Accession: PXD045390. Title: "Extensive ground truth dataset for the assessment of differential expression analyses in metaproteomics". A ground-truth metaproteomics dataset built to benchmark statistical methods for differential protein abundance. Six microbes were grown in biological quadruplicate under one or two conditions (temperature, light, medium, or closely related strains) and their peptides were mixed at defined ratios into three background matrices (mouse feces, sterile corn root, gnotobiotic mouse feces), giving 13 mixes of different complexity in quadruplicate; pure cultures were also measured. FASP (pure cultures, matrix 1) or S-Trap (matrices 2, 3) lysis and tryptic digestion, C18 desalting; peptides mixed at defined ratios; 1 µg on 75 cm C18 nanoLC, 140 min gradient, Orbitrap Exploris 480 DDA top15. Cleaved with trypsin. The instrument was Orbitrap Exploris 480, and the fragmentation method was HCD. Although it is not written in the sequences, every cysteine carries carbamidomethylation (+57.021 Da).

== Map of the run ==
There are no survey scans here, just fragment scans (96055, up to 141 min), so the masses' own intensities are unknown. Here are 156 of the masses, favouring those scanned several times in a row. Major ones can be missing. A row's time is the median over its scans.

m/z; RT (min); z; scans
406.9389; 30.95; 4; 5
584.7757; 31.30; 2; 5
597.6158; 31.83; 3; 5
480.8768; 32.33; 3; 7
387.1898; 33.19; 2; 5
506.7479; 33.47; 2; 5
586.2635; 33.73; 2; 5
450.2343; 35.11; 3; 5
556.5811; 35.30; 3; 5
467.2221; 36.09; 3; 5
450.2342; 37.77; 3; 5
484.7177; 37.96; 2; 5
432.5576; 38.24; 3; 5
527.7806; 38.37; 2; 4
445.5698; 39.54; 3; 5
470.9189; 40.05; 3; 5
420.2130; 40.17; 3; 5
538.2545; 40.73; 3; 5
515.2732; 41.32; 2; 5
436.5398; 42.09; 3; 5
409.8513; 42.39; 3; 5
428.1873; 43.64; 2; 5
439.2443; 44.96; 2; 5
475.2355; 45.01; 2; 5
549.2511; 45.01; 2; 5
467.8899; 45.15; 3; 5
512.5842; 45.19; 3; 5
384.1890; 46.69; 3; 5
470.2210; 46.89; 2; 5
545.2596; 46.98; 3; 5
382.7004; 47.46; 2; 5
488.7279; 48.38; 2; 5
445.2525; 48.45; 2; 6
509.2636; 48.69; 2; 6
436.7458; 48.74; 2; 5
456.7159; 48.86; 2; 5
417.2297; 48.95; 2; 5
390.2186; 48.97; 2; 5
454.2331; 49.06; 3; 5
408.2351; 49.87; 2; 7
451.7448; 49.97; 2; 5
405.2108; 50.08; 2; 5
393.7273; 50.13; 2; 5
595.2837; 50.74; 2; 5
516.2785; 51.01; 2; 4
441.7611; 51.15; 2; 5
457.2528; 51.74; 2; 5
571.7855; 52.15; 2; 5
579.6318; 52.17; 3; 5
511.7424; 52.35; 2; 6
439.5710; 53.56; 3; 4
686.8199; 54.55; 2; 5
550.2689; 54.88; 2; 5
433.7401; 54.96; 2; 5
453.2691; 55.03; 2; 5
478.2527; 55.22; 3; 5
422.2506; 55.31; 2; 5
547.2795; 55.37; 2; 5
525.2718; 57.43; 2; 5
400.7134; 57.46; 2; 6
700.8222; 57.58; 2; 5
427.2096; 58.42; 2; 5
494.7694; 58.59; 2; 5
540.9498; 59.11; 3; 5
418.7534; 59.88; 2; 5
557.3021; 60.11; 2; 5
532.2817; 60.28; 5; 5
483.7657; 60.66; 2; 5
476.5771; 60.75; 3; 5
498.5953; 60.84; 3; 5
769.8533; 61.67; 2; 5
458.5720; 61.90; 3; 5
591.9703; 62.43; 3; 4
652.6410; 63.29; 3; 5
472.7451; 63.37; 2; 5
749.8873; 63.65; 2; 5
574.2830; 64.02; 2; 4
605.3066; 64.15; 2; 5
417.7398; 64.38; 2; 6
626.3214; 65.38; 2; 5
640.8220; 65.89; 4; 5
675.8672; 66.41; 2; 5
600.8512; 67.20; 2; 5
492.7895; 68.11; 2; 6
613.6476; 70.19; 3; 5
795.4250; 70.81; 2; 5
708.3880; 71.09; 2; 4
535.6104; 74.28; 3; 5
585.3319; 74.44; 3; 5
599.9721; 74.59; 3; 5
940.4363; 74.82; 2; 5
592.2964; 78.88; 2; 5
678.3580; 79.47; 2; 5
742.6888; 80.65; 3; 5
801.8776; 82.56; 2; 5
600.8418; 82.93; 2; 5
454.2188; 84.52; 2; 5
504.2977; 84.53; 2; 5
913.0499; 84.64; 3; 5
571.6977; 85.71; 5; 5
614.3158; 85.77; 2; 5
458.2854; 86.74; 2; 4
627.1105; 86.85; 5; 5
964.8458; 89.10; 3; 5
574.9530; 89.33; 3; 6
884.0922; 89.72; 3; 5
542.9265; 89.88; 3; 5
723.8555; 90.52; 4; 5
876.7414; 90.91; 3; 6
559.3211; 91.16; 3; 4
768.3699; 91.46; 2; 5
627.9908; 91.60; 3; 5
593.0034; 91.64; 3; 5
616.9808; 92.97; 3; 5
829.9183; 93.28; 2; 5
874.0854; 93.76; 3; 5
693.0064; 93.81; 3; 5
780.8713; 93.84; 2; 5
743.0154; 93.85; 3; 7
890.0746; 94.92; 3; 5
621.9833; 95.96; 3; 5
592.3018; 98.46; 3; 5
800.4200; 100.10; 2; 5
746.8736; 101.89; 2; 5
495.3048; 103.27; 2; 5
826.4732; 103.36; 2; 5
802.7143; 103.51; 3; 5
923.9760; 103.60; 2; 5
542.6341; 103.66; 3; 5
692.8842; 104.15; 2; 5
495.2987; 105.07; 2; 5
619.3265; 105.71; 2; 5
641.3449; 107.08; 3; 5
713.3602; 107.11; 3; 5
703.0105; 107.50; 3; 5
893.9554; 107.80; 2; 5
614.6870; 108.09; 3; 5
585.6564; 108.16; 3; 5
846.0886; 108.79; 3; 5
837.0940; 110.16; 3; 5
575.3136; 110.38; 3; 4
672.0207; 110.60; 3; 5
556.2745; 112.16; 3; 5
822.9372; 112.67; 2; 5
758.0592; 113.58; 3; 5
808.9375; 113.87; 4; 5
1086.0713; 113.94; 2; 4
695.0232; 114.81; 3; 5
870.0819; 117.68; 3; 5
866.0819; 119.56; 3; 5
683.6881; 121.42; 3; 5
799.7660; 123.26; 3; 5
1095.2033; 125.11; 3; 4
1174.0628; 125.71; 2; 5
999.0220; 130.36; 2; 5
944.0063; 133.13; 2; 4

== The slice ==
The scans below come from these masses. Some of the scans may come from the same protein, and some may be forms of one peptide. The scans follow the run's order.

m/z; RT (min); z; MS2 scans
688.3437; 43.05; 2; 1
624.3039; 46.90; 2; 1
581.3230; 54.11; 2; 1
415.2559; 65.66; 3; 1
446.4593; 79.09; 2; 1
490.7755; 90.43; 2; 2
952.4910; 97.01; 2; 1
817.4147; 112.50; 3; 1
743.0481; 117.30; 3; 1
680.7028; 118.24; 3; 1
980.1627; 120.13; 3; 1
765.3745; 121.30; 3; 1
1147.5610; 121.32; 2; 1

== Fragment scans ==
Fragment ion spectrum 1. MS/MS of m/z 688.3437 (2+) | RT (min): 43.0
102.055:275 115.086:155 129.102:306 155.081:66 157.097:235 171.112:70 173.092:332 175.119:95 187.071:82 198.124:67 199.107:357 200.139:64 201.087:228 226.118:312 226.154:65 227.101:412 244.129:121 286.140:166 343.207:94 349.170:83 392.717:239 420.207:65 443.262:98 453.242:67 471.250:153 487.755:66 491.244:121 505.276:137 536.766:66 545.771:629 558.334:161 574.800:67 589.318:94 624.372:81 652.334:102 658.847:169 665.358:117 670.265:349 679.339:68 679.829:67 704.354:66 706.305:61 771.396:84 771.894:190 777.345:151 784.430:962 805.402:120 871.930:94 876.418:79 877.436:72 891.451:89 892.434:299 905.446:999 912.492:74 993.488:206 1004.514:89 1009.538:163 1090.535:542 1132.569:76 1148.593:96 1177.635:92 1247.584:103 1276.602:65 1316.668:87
Peak labels: 102.055 immonium E, 129.102 a2, 157.097 b2, 244.129 y2-H2O, 286.140 b3, 349.170 y3, 420.207 y4, 491.244 y5, 536.766 y11-H2O^2, 545.771 y11^2, 679.829 precursor-NH3^2, 704.354 y7, 805.402 y8, 892.434 y9, 993.488 y10, 1090.535 y11, 1276.602 y13
Proposed peptide: VGEPTSTNVAASDK
Estimated confidence: strong, 90%
Lower-ranked matches: none in contention
From: Polysaccharide synthesis (lpsB, Q7WYS3, Rhizobium johnstonii)
Further peaks fit a co-eluting peptide: AEPEPPKAEAAPKEEPAPQPESKPAR (4+, m/z 688.60): 175.119 y1, 201.087 b2, 343.207 y3, 558.334 y5, 784.430 y7, 912.492 y8, 1009.538 y9, 1177.635 y11

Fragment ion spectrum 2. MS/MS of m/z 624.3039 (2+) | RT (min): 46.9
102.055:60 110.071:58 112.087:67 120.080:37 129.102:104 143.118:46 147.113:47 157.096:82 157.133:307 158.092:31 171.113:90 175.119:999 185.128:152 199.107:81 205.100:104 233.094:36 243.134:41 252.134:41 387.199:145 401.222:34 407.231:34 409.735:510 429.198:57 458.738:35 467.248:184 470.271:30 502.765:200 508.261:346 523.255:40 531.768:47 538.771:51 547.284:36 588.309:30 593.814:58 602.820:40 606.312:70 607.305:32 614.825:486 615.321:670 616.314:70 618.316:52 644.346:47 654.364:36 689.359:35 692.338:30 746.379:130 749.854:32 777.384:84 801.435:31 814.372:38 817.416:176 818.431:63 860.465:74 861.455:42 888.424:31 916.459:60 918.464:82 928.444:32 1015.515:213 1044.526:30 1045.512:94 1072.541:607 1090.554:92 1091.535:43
Peak labels: 102.055 immonium E, 112.087 immonium R-NH3, 158.092 y1-NH3, 175.119 y1, 205.100 a2, 233.094 b2, 508.261 y11^2, 547.284 y5, 618.316 y6, 689.359 y7, 746.379 y8, 817.416 y9, 918.464 y10, 1015.515 y11
Proposed peptide: TMPTAGAATEAAR
Estimated confidence: very strong, 99%
Lower-ranked matches: none in contention
From: Ribosomal RNA small subunit methyltransferase I (rsmI, Q1MMH7, Rhizobium johnstonii)

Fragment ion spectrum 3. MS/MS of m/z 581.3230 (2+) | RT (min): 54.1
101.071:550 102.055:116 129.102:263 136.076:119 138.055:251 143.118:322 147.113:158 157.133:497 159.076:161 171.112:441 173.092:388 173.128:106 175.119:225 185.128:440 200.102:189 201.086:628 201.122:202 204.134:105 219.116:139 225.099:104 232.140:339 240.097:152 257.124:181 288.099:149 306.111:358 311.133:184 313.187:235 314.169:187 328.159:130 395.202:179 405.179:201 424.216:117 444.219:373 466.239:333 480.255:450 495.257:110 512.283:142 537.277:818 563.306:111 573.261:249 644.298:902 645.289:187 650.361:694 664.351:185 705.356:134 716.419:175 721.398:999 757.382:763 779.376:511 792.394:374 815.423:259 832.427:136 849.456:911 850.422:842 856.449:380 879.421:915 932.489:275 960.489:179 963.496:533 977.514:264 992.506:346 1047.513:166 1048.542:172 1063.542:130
Peak labels: 101.071 immonium Q, 136.076 immonium Y, 157.133 a2, 175.119 y1, 185.128 b2, 200.102 int. AAG, 313.187 b3, 328.159 int. AQQ, 395.202 y3, 424.216 b4-NH3, 466.239 y4, 495.257 b5-NH3, 512.283 b5, 537.277 y5, 650.361 y6, 721.398 y7, 832.427 y8-NH3, 849.456 y8, 960.489 y9-NH3, 977.514 y9, 1048.542 y10
Proposed peptide: LAQQAIAAGYR
Estimated confidence: very strong, 99%
Lower-ranked matches: none in contention
From: Ribosomal RNA small subunit methyltransferase I (rsmI, Q1MMH7, Rhizobium johnstonii)
Further peaks fit a co-eluting peptide: GTM(ox)VLAEPDGR (2+, m/z 581.28): 159.076 b2, 232.140 y2, 306.111 b3, 405.179 b4, 444.219 y4, 573.261 y5, 644.298 y6, 757.382 y7, 856.449 y8

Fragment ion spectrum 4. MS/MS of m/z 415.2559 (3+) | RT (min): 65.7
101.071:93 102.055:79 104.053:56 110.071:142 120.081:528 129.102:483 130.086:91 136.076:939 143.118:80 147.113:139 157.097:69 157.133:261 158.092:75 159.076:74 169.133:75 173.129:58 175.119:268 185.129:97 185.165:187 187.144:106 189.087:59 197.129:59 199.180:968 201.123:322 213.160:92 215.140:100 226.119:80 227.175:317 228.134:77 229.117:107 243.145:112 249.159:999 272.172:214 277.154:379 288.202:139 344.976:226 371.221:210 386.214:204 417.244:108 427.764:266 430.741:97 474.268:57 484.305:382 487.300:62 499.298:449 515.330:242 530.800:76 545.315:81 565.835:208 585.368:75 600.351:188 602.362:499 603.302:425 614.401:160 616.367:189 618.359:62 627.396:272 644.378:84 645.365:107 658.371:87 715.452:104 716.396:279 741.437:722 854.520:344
Peak labels: 136.076 immonium Y, 158.092 y1-NH3, 175.119 y1, 199.180 int. II-CO, 227.175 int. II, 228.134 int. IN, 243.145 int. NK, 249.159 a2, 272.172 y2, 277.154 b2, 371.221 y6^2, 386.214 y3, 427.764 y7^2, 484.305 y8^2, 499.298 y4, 565.835 y9^2, 627.396 y5, 741.437 y6, 854.520 y7
Proposed peptide: IYIINKLNPR
Estimated confidence: very strong, 99%
Lower-ranked matches: none in contention
From: Large ribosomal subunit protein bL36 (rpmJ, B5ZPD5, Rhizobium leguminosarum)

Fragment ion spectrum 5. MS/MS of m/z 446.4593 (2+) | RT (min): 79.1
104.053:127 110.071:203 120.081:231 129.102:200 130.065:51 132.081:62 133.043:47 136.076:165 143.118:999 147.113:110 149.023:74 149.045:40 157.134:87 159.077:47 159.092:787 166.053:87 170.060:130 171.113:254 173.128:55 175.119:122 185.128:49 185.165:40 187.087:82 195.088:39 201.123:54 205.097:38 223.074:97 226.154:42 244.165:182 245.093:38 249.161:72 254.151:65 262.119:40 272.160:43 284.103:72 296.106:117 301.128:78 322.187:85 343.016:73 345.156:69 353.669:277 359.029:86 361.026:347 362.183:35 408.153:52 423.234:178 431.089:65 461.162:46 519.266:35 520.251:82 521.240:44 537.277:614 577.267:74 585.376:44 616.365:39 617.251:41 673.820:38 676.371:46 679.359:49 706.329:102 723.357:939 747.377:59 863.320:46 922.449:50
Peak labels: none
Proposed peptide: no reliable match

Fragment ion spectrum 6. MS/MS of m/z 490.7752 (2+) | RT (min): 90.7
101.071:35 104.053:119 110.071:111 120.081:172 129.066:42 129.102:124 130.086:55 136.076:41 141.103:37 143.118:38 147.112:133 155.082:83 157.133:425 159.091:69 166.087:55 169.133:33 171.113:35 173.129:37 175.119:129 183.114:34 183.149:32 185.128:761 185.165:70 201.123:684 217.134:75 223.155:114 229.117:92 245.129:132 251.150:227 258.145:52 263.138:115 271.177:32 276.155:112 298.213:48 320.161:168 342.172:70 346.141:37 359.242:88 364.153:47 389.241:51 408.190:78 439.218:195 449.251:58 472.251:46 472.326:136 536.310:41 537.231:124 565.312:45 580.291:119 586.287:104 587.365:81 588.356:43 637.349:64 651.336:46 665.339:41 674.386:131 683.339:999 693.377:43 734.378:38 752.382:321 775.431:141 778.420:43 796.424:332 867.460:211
Peak labels: 120.081 immonium F, 129.102 y1-H2O, 130.086 y1-NH3, 136.076 immonium Y, 147.112 y1, 157.133 a2, 185.128 b2, 217.134 int. PF-CO, 245.129 int. PF, 258.145 y2-H2O, 276.155 y2, 298.213 b3, 342.172 y5^2, 408.190 int. PFY, 439.218 y3, 537.231 int. PFYE, 586.287 y4, 683.339 y5, 778.420 y6-H2O, 796.424 y6, 867.460 y7
Proposed peptide: LALPFYEK
Estimated confidence: very strong, 99%
Lower-ranked matches: none in contention
From: Polar organelle development protein (RL4039, Q1MC03, Rhizobium johnstonii)
Further peaks fit a co-eluting peptide: HLPTMLTSDLALR (3+, m/z 489.94): 175.119 y1, 251.150 b2, 359.242 y3, 449.251 b4, 472.326 y4, 580.291 b5, 674.386 y6, 693.377 b6, 775.431 y7

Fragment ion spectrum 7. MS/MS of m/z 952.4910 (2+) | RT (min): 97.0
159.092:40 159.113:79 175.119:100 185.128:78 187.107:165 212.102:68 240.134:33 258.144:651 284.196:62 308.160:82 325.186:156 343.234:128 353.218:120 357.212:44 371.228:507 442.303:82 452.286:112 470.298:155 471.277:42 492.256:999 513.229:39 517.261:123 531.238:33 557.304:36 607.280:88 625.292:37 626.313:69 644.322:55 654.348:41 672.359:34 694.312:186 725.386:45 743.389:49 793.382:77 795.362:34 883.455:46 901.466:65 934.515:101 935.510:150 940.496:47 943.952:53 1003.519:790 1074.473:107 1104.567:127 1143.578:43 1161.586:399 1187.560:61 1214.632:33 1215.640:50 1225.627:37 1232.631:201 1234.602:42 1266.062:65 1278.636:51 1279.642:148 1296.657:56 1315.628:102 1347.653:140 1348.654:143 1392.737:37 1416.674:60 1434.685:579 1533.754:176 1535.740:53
Peak labels: 159.113 a2, 175.119 y1, 185.128 int. AL, 187.107 b2, 240.134 b3-H2O, 258.144 b3, 284.196 int. VAL, 343.234 a4, 353.218 b4-H2O, 371.228 b4, 442.303 a5, 452.286 b5-H2O, 470.298 b5, 492.256 y4, 607.280 y5, 654.348 b7-H2O, 672.359 b7, 694.312 y6, 725.386 b8-H2O, 743.389 b8, 793.382 y7, 883.455 b10-H2O, 901.466 b10, 1003.519 y9, 1104.567 y10, 1143.578 y11-H2O, 1161.586 y11, 1232.631 y12, 1347.653 y13, 1348.654 y13+i, 1416.674 y14-H2O, 1434.685 y14, 1533.754 y15
Proposed peptide: SVALVSDAGTPLVSDPGYR
Estimated confidence: very strong, 99%
Lower-ranked matches: none in contention
From: Ribosomal RNA small subunit methyltransferase I (rsmI, Q1MMH7, Rhizobium johnstonii)

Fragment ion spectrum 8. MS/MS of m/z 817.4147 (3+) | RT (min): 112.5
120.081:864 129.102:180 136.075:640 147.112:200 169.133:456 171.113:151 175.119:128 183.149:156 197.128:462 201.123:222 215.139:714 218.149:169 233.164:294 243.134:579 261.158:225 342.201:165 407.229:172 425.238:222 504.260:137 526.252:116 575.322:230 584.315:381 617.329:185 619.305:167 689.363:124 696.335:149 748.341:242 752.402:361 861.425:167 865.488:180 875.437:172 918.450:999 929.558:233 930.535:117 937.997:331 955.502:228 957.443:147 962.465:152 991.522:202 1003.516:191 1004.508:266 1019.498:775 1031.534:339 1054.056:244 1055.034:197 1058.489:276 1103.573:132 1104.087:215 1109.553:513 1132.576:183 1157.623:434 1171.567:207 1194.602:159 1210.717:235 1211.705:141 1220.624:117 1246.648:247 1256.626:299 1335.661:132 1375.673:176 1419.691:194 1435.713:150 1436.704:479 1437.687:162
Peak labels: 120.081 immonium F, 129.102 y1-H2O, 136.075 immonium Y, 147.112 y1, 526.252 int. PALED, 584.315 b6, 619.305 y5, 748.341 y6, 752.402 b8, 861.425 y7, 865.488 b9, 918.450 y8, 1031.534 y9, 1109.553 b11, 1194.602 y10, 1256.626 b12, 1419.691 b13
Proposed peptide: RAGLADPALEDFYLGIEDTQQK
Estimated confidence: very strong, 99%
Lower-ranked matches: none in contention
From: Polar organelle development protein (RL4039, Q1MC03, Rhizobium johnstonii)
Further peaks fit a co-eluting peptide: FLENLGSWNPM(ox)LAK (2+, m/z 818.41): 218.149 y2, 261.158 b2, 575.322 y5, 617.329 b5, 689.363 y6, 875.437 y7, 1019.498 y9, 1132.576 y10, 1375.673 y12

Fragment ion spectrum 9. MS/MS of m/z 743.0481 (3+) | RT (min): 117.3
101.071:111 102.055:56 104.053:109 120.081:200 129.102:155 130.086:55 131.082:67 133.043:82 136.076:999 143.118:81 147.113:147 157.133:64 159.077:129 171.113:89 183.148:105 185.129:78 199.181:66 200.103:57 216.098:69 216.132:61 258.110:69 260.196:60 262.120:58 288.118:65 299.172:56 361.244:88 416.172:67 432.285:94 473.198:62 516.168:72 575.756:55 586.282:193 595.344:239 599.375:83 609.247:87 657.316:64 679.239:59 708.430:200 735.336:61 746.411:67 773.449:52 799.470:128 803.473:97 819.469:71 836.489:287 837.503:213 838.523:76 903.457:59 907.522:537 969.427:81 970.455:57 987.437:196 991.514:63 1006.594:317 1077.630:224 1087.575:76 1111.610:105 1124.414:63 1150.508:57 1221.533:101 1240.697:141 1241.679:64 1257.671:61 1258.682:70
Peak labels: 101.071 immonium Q, 102.055 immonium E, 129.102 y1-H2O, 130.086 y1-NH3, 131.082 a2, 136.076 immonium Y, 143.118 int. GI-CO, 147.113 y1, 157.133 int. IA-CO, 159.077 b2, 171.113 int. GI, 185.129 int. IA, 200.103 int. AQ, 216.098 int. SQ, 258.110 int. EQ, 260.196 y2, 288.118 b3, 299.172 int. QGI, 361.244 y3, 416.172 b4, 432.285 y4, 473.198 b5, 586.282 b6, 595.344 y5, 657.316 b7, 708.430 y6, 819.469 y7-NH3, 836.489 y7, 907.522 y8, 969.427 b10-H2O, 987.437 b10, 1006.594 y9, 1077.630 y10, 1150.508 b11, 1221.533 b12, 1240.697 y11
Proposed peptide: SAEQGIADSQYAVAQIYATLK
Estimated confidence: very strong, 99%
Lower-ranked matches: none in contention
From: Polar organelle development protein (RL4039, Q1MC03, Rhizobium johnstonii)

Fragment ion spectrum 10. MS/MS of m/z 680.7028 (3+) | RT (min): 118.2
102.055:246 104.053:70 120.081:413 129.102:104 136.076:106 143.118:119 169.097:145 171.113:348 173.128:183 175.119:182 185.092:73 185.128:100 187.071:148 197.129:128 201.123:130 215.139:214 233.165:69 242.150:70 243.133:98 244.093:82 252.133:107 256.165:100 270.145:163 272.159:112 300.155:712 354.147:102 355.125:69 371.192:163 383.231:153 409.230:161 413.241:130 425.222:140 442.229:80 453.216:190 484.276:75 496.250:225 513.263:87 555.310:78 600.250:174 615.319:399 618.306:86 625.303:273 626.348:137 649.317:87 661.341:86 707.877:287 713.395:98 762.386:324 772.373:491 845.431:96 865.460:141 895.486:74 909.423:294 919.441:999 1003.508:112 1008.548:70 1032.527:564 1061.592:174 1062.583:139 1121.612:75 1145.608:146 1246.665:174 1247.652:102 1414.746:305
Peak labels: 102.055 immonium E, 120.081 immonium F, 143.118 a2, 169.097 int. AP, 171.113 b2, 175.119 y1, 185.092 int. SP, 185.128 int. LA, 187.071 int. GE, 197.129 int. TL-H2O, 215.139 int. TL, 243.133 int. EL, 252.133 int. PAT-H2O, 256.165 int. LAA, 270.145 int. PAT, 272.159 a3, 300.155 b3, 371.192 int. GELA, 383.231 int. PATL, 409.230 y3, 413.241 b4, 484.276 b5, 555.310 b6, 615.319 y10-NH3^2, 625.303 y5, 626.348 b7, 707.877 y12^2, 772.373 y6, 895.486 b10, 919.441 y7, 1032.527 y8, 1145.608 y9, 1246.665 y10, 1414.746 y12
Proposed peptide: LGELAAAPATLIFFESPHR
Estimated confidence: very strong, 99%
Lower-ranked matches: none in contention
From: Ribosomal RNA small subunit methyltransferase I (rsmI, Q1MMH7, Rhizobium johnstonii)

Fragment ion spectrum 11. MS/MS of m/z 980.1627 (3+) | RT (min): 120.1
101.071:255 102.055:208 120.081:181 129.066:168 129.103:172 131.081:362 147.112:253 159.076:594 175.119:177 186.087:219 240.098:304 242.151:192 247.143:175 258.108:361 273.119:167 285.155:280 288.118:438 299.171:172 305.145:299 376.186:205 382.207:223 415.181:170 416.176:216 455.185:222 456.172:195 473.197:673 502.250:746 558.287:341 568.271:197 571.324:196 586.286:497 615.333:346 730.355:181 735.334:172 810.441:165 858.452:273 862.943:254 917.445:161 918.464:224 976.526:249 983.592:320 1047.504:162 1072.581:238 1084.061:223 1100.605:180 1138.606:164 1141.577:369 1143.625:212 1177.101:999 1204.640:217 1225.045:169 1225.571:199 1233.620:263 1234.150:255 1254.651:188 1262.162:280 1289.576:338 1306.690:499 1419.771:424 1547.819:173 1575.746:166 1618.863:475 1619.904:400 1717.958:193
Against scan 9, the neutral mass is about 711.34 Da heavier. Shared peaks include scan 9's b2, b3, b4, b5, b6 and y1. Moved by the same mass: that scan's y3 to 1072.581 (y9 here), y4 to 1143.625 (y10 here), y5 to 1306.690 (y11 here), y6 to 1419.771 (y12 here), y7 to 1547.819 (y13 here).
Peak labels: 101.071 immonium Q, 102.055 immonium E, 129.103 y1-H2O, 131.081 a2, 147.112 y1, 159.076 b2, 186.087 int. QG, 240.098 int. EQ-H2O, 242.151 int. QI, 258.108 int. EQ, 288.118 b3, 299.171 y5-H2O^2, 416.176 b4, 455.185 b5-H2O, 456.172 b5-NH3, 473.197 b5, 502.250 y4, 558.287 a6, 568.271 b6-H2O, 586.286 b6, 615.333 y5, 730.355 y6, 858.452 y7, 976.526 y17^2, 1072.581 y9, 1084.061 y19^2, 1141.577 y20^2, 1143.625 y10, 1177.101 y21^2, 1233.620 y22^2, 1262.162 y23^2, 1306.690 y11, 1419.771 y12, 1547.819 y13, 1618.863 y14, 1717.958 y15
Proposed peptide: SAEQGIADSQYAVAQIYATLKDLPEEK
Estimated confidence: very strong, 99%
Lower-ranked matches: none in contention
From: Polar organelle development protein (RL4039, Q1MC03, Rhizobium johnstonii)

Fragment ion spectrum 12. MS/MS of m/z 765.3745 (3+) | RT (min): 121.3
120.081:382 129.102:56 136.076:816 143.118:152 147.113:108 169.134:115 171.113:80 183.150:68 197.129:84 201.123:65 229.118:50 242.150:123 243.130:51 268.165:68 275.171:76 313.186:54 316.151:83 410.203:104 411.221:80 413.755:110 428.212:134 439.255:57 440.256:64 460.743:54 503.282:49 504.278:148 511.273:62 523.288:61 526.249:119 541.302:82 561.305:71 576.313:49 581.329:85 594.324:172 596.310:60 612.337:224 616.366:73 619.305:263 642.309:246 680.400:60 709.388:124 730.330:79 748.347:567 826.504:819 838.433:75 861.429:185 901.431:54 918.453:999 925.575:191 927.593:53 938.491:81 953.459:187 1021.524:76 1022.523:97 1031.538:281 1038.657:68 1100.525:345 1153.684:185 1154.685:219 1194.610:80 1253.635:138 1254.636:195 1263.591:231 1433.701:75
Compared with scan 8, this peptide measures about 156.12 Da lighter. Recurring here: scan 8's y1, y5, y6, y7, y8, y9 and y10. Moved by the same mass: that scan's b12 to 1100.525 (b11 here), b13 to 1263.591 (b12 here).
Peak labels: 120.081 immonium F, 129.102 y1-H2O, 136.076 immonium Y, 143.118 int. GL-CO, 147.113 y1, 171.113 int. GL, 242.150 b3, 275.171 y2, 313.186 b4, 410.203 b5-H2O, 411.221 int. PALE, 428.212 b5, 504.278 y4, 526.249 int. PALED, 596.310 b7, 619.305 y5, 709.388 b8, 730.330 y6-H2O, 748.347 y6, 838.433 b9, 861.429 y7, 901.431 y8-NH3, 918.453 y8, 953.459 b10, 1031.538 y9, 1100.525 b11, 1194.610 y10, 1263.591 b12, 1433.701 b14
Proposed peptide: AGLADPALEDFYLGIEDTQQK
Estimated confidence: very strong, 99%
Lower-ranked matches: none in contention
From: Polar organelle development protein (RL4039, Q1MC03, Rhizobium johnstonii)

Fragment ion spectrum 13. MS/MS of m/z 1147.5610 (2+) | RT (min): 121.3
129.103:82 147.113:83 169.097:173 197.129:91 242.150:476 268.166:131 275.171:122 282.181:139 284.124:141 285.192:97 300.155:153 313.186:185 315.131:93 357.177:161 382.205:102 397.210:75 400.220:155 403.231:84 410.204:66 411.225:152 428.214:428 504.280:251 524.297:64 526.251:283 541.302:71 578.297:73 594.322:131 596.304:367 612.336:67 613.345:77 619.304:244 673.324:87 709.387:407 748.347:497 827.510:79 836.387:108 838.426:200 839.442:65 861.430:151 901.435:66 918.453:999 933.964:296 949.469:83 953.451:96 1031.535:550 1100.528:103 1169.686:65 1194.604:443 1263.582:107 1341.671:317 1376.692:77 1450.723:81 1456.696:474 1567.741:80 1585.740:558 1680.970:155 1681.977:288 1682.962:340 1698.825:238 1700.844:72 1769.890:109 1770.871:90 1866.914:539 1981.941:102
The same neutral mass as scan 12, in a different charge state and at about the same time. Shared peaks include that scan's y2, y4, y5, y6, y7, y8, y9 and y10.
Peak labels: 129.103 y1-H2O, 147.113 y1, 169.097 int. PA, 242.150 b3, 275.171 y2, 282.181 int. PAL, 284.124 int. ADP, 285.192 a4, 300.155 int. LAD, 313.186 b4, 357.177 int. GLAD, 397.210 int. LADP, 400.220 a5, 403.231 y3, 410.204 b5-H2O, 411.225 int. PALE, 428.214 b5, 504.280 y4, 526.251 int. PALED, 578.297 b7-H2O, 596.304 b7, 619.304 y5, 673.324 int. PALEDF, 709.387 b8, 748.347 y6, 838.426 b9, 861.430 y7, 901.435 y8-NH3, 918.453 y8, 933.964 y16^2, 953.451 b10, 1031.535 y9, 1100.528 b11, 1194.604 y10, 1263.582 b12, 1341.671 y11, 1456.696 y12, 1567.741 y13-H2O, 1585.740 y13, 1698.825 y14, 1866.914 y16, 1981.941 y17
Proposed peptide: AGLADPALEDFYLGIEDTQQK
Estimated confidence: very strong, 99%
Lower-ranked matches: none in contention
From: Polar organelle development protein (RL4039, Q1MC03, Rhizobium johnstonii)

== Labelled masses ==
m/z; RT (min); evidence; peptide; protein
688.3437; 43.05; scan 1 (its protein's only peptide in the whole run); VGEPTSTNVAASDK; lpsB (rests on one peptide)
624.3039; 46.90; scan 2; TMPTAGAATEAAR; rsmI
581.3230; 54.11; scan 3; LAQQAIAAGYR; rsmI
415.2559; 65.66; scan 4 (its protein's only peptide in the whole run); IYIINKLNPR; rpmJ (rests on one peptide)
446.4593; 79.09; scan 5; unknown; -
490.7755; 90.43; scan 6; LALPFYEK; Polar organelle development protein (Q1MC03)
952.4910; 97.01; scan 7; SVALVSDAGTPLVSDPGYR; rsmI
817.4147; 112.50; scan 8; RAGLADPALEDFYLGIEDTQQK; Polar organelle development protein (Q1MC03)
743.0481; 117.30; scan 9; SAEQGIADSQYAVAQIYATLK; Polar organelle development protein (Q1MC03)
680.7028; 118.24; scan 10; LGELAAAPATLIFFESPHR; rsmI
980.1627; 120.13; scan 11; SAEQGIADSQYAVAQIYATLKDLPEEK; Polar organelle development protein (Q1MC03)
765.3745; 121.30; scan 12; AGLADPALEDFYLGIEDTQQK; Polar organelle development protein (Q1MC03)
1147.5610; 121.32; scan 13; AGLADPALEDFYLGIEDTQQK; Polar organelle development protein (Q1MC03)

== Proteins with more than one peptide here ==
- Scans 2, 3, 7 and 10: 4 peptides of Ribosomal RNA small subunit methyltransferase I (rsmI, Q1MMH7, Rhizobium johnstonii). These scans cover residues 103-132, 173-191 and 271-283 of its 305 residues.
- Scans 6, 8, 9, 11, 12 and 13: 5 peptides of Polar organelle development protein (RL4039, Q1MC03, Rhizobium johnstonii). These scans cover residues 208-242 and 327-348 of its 360 residues.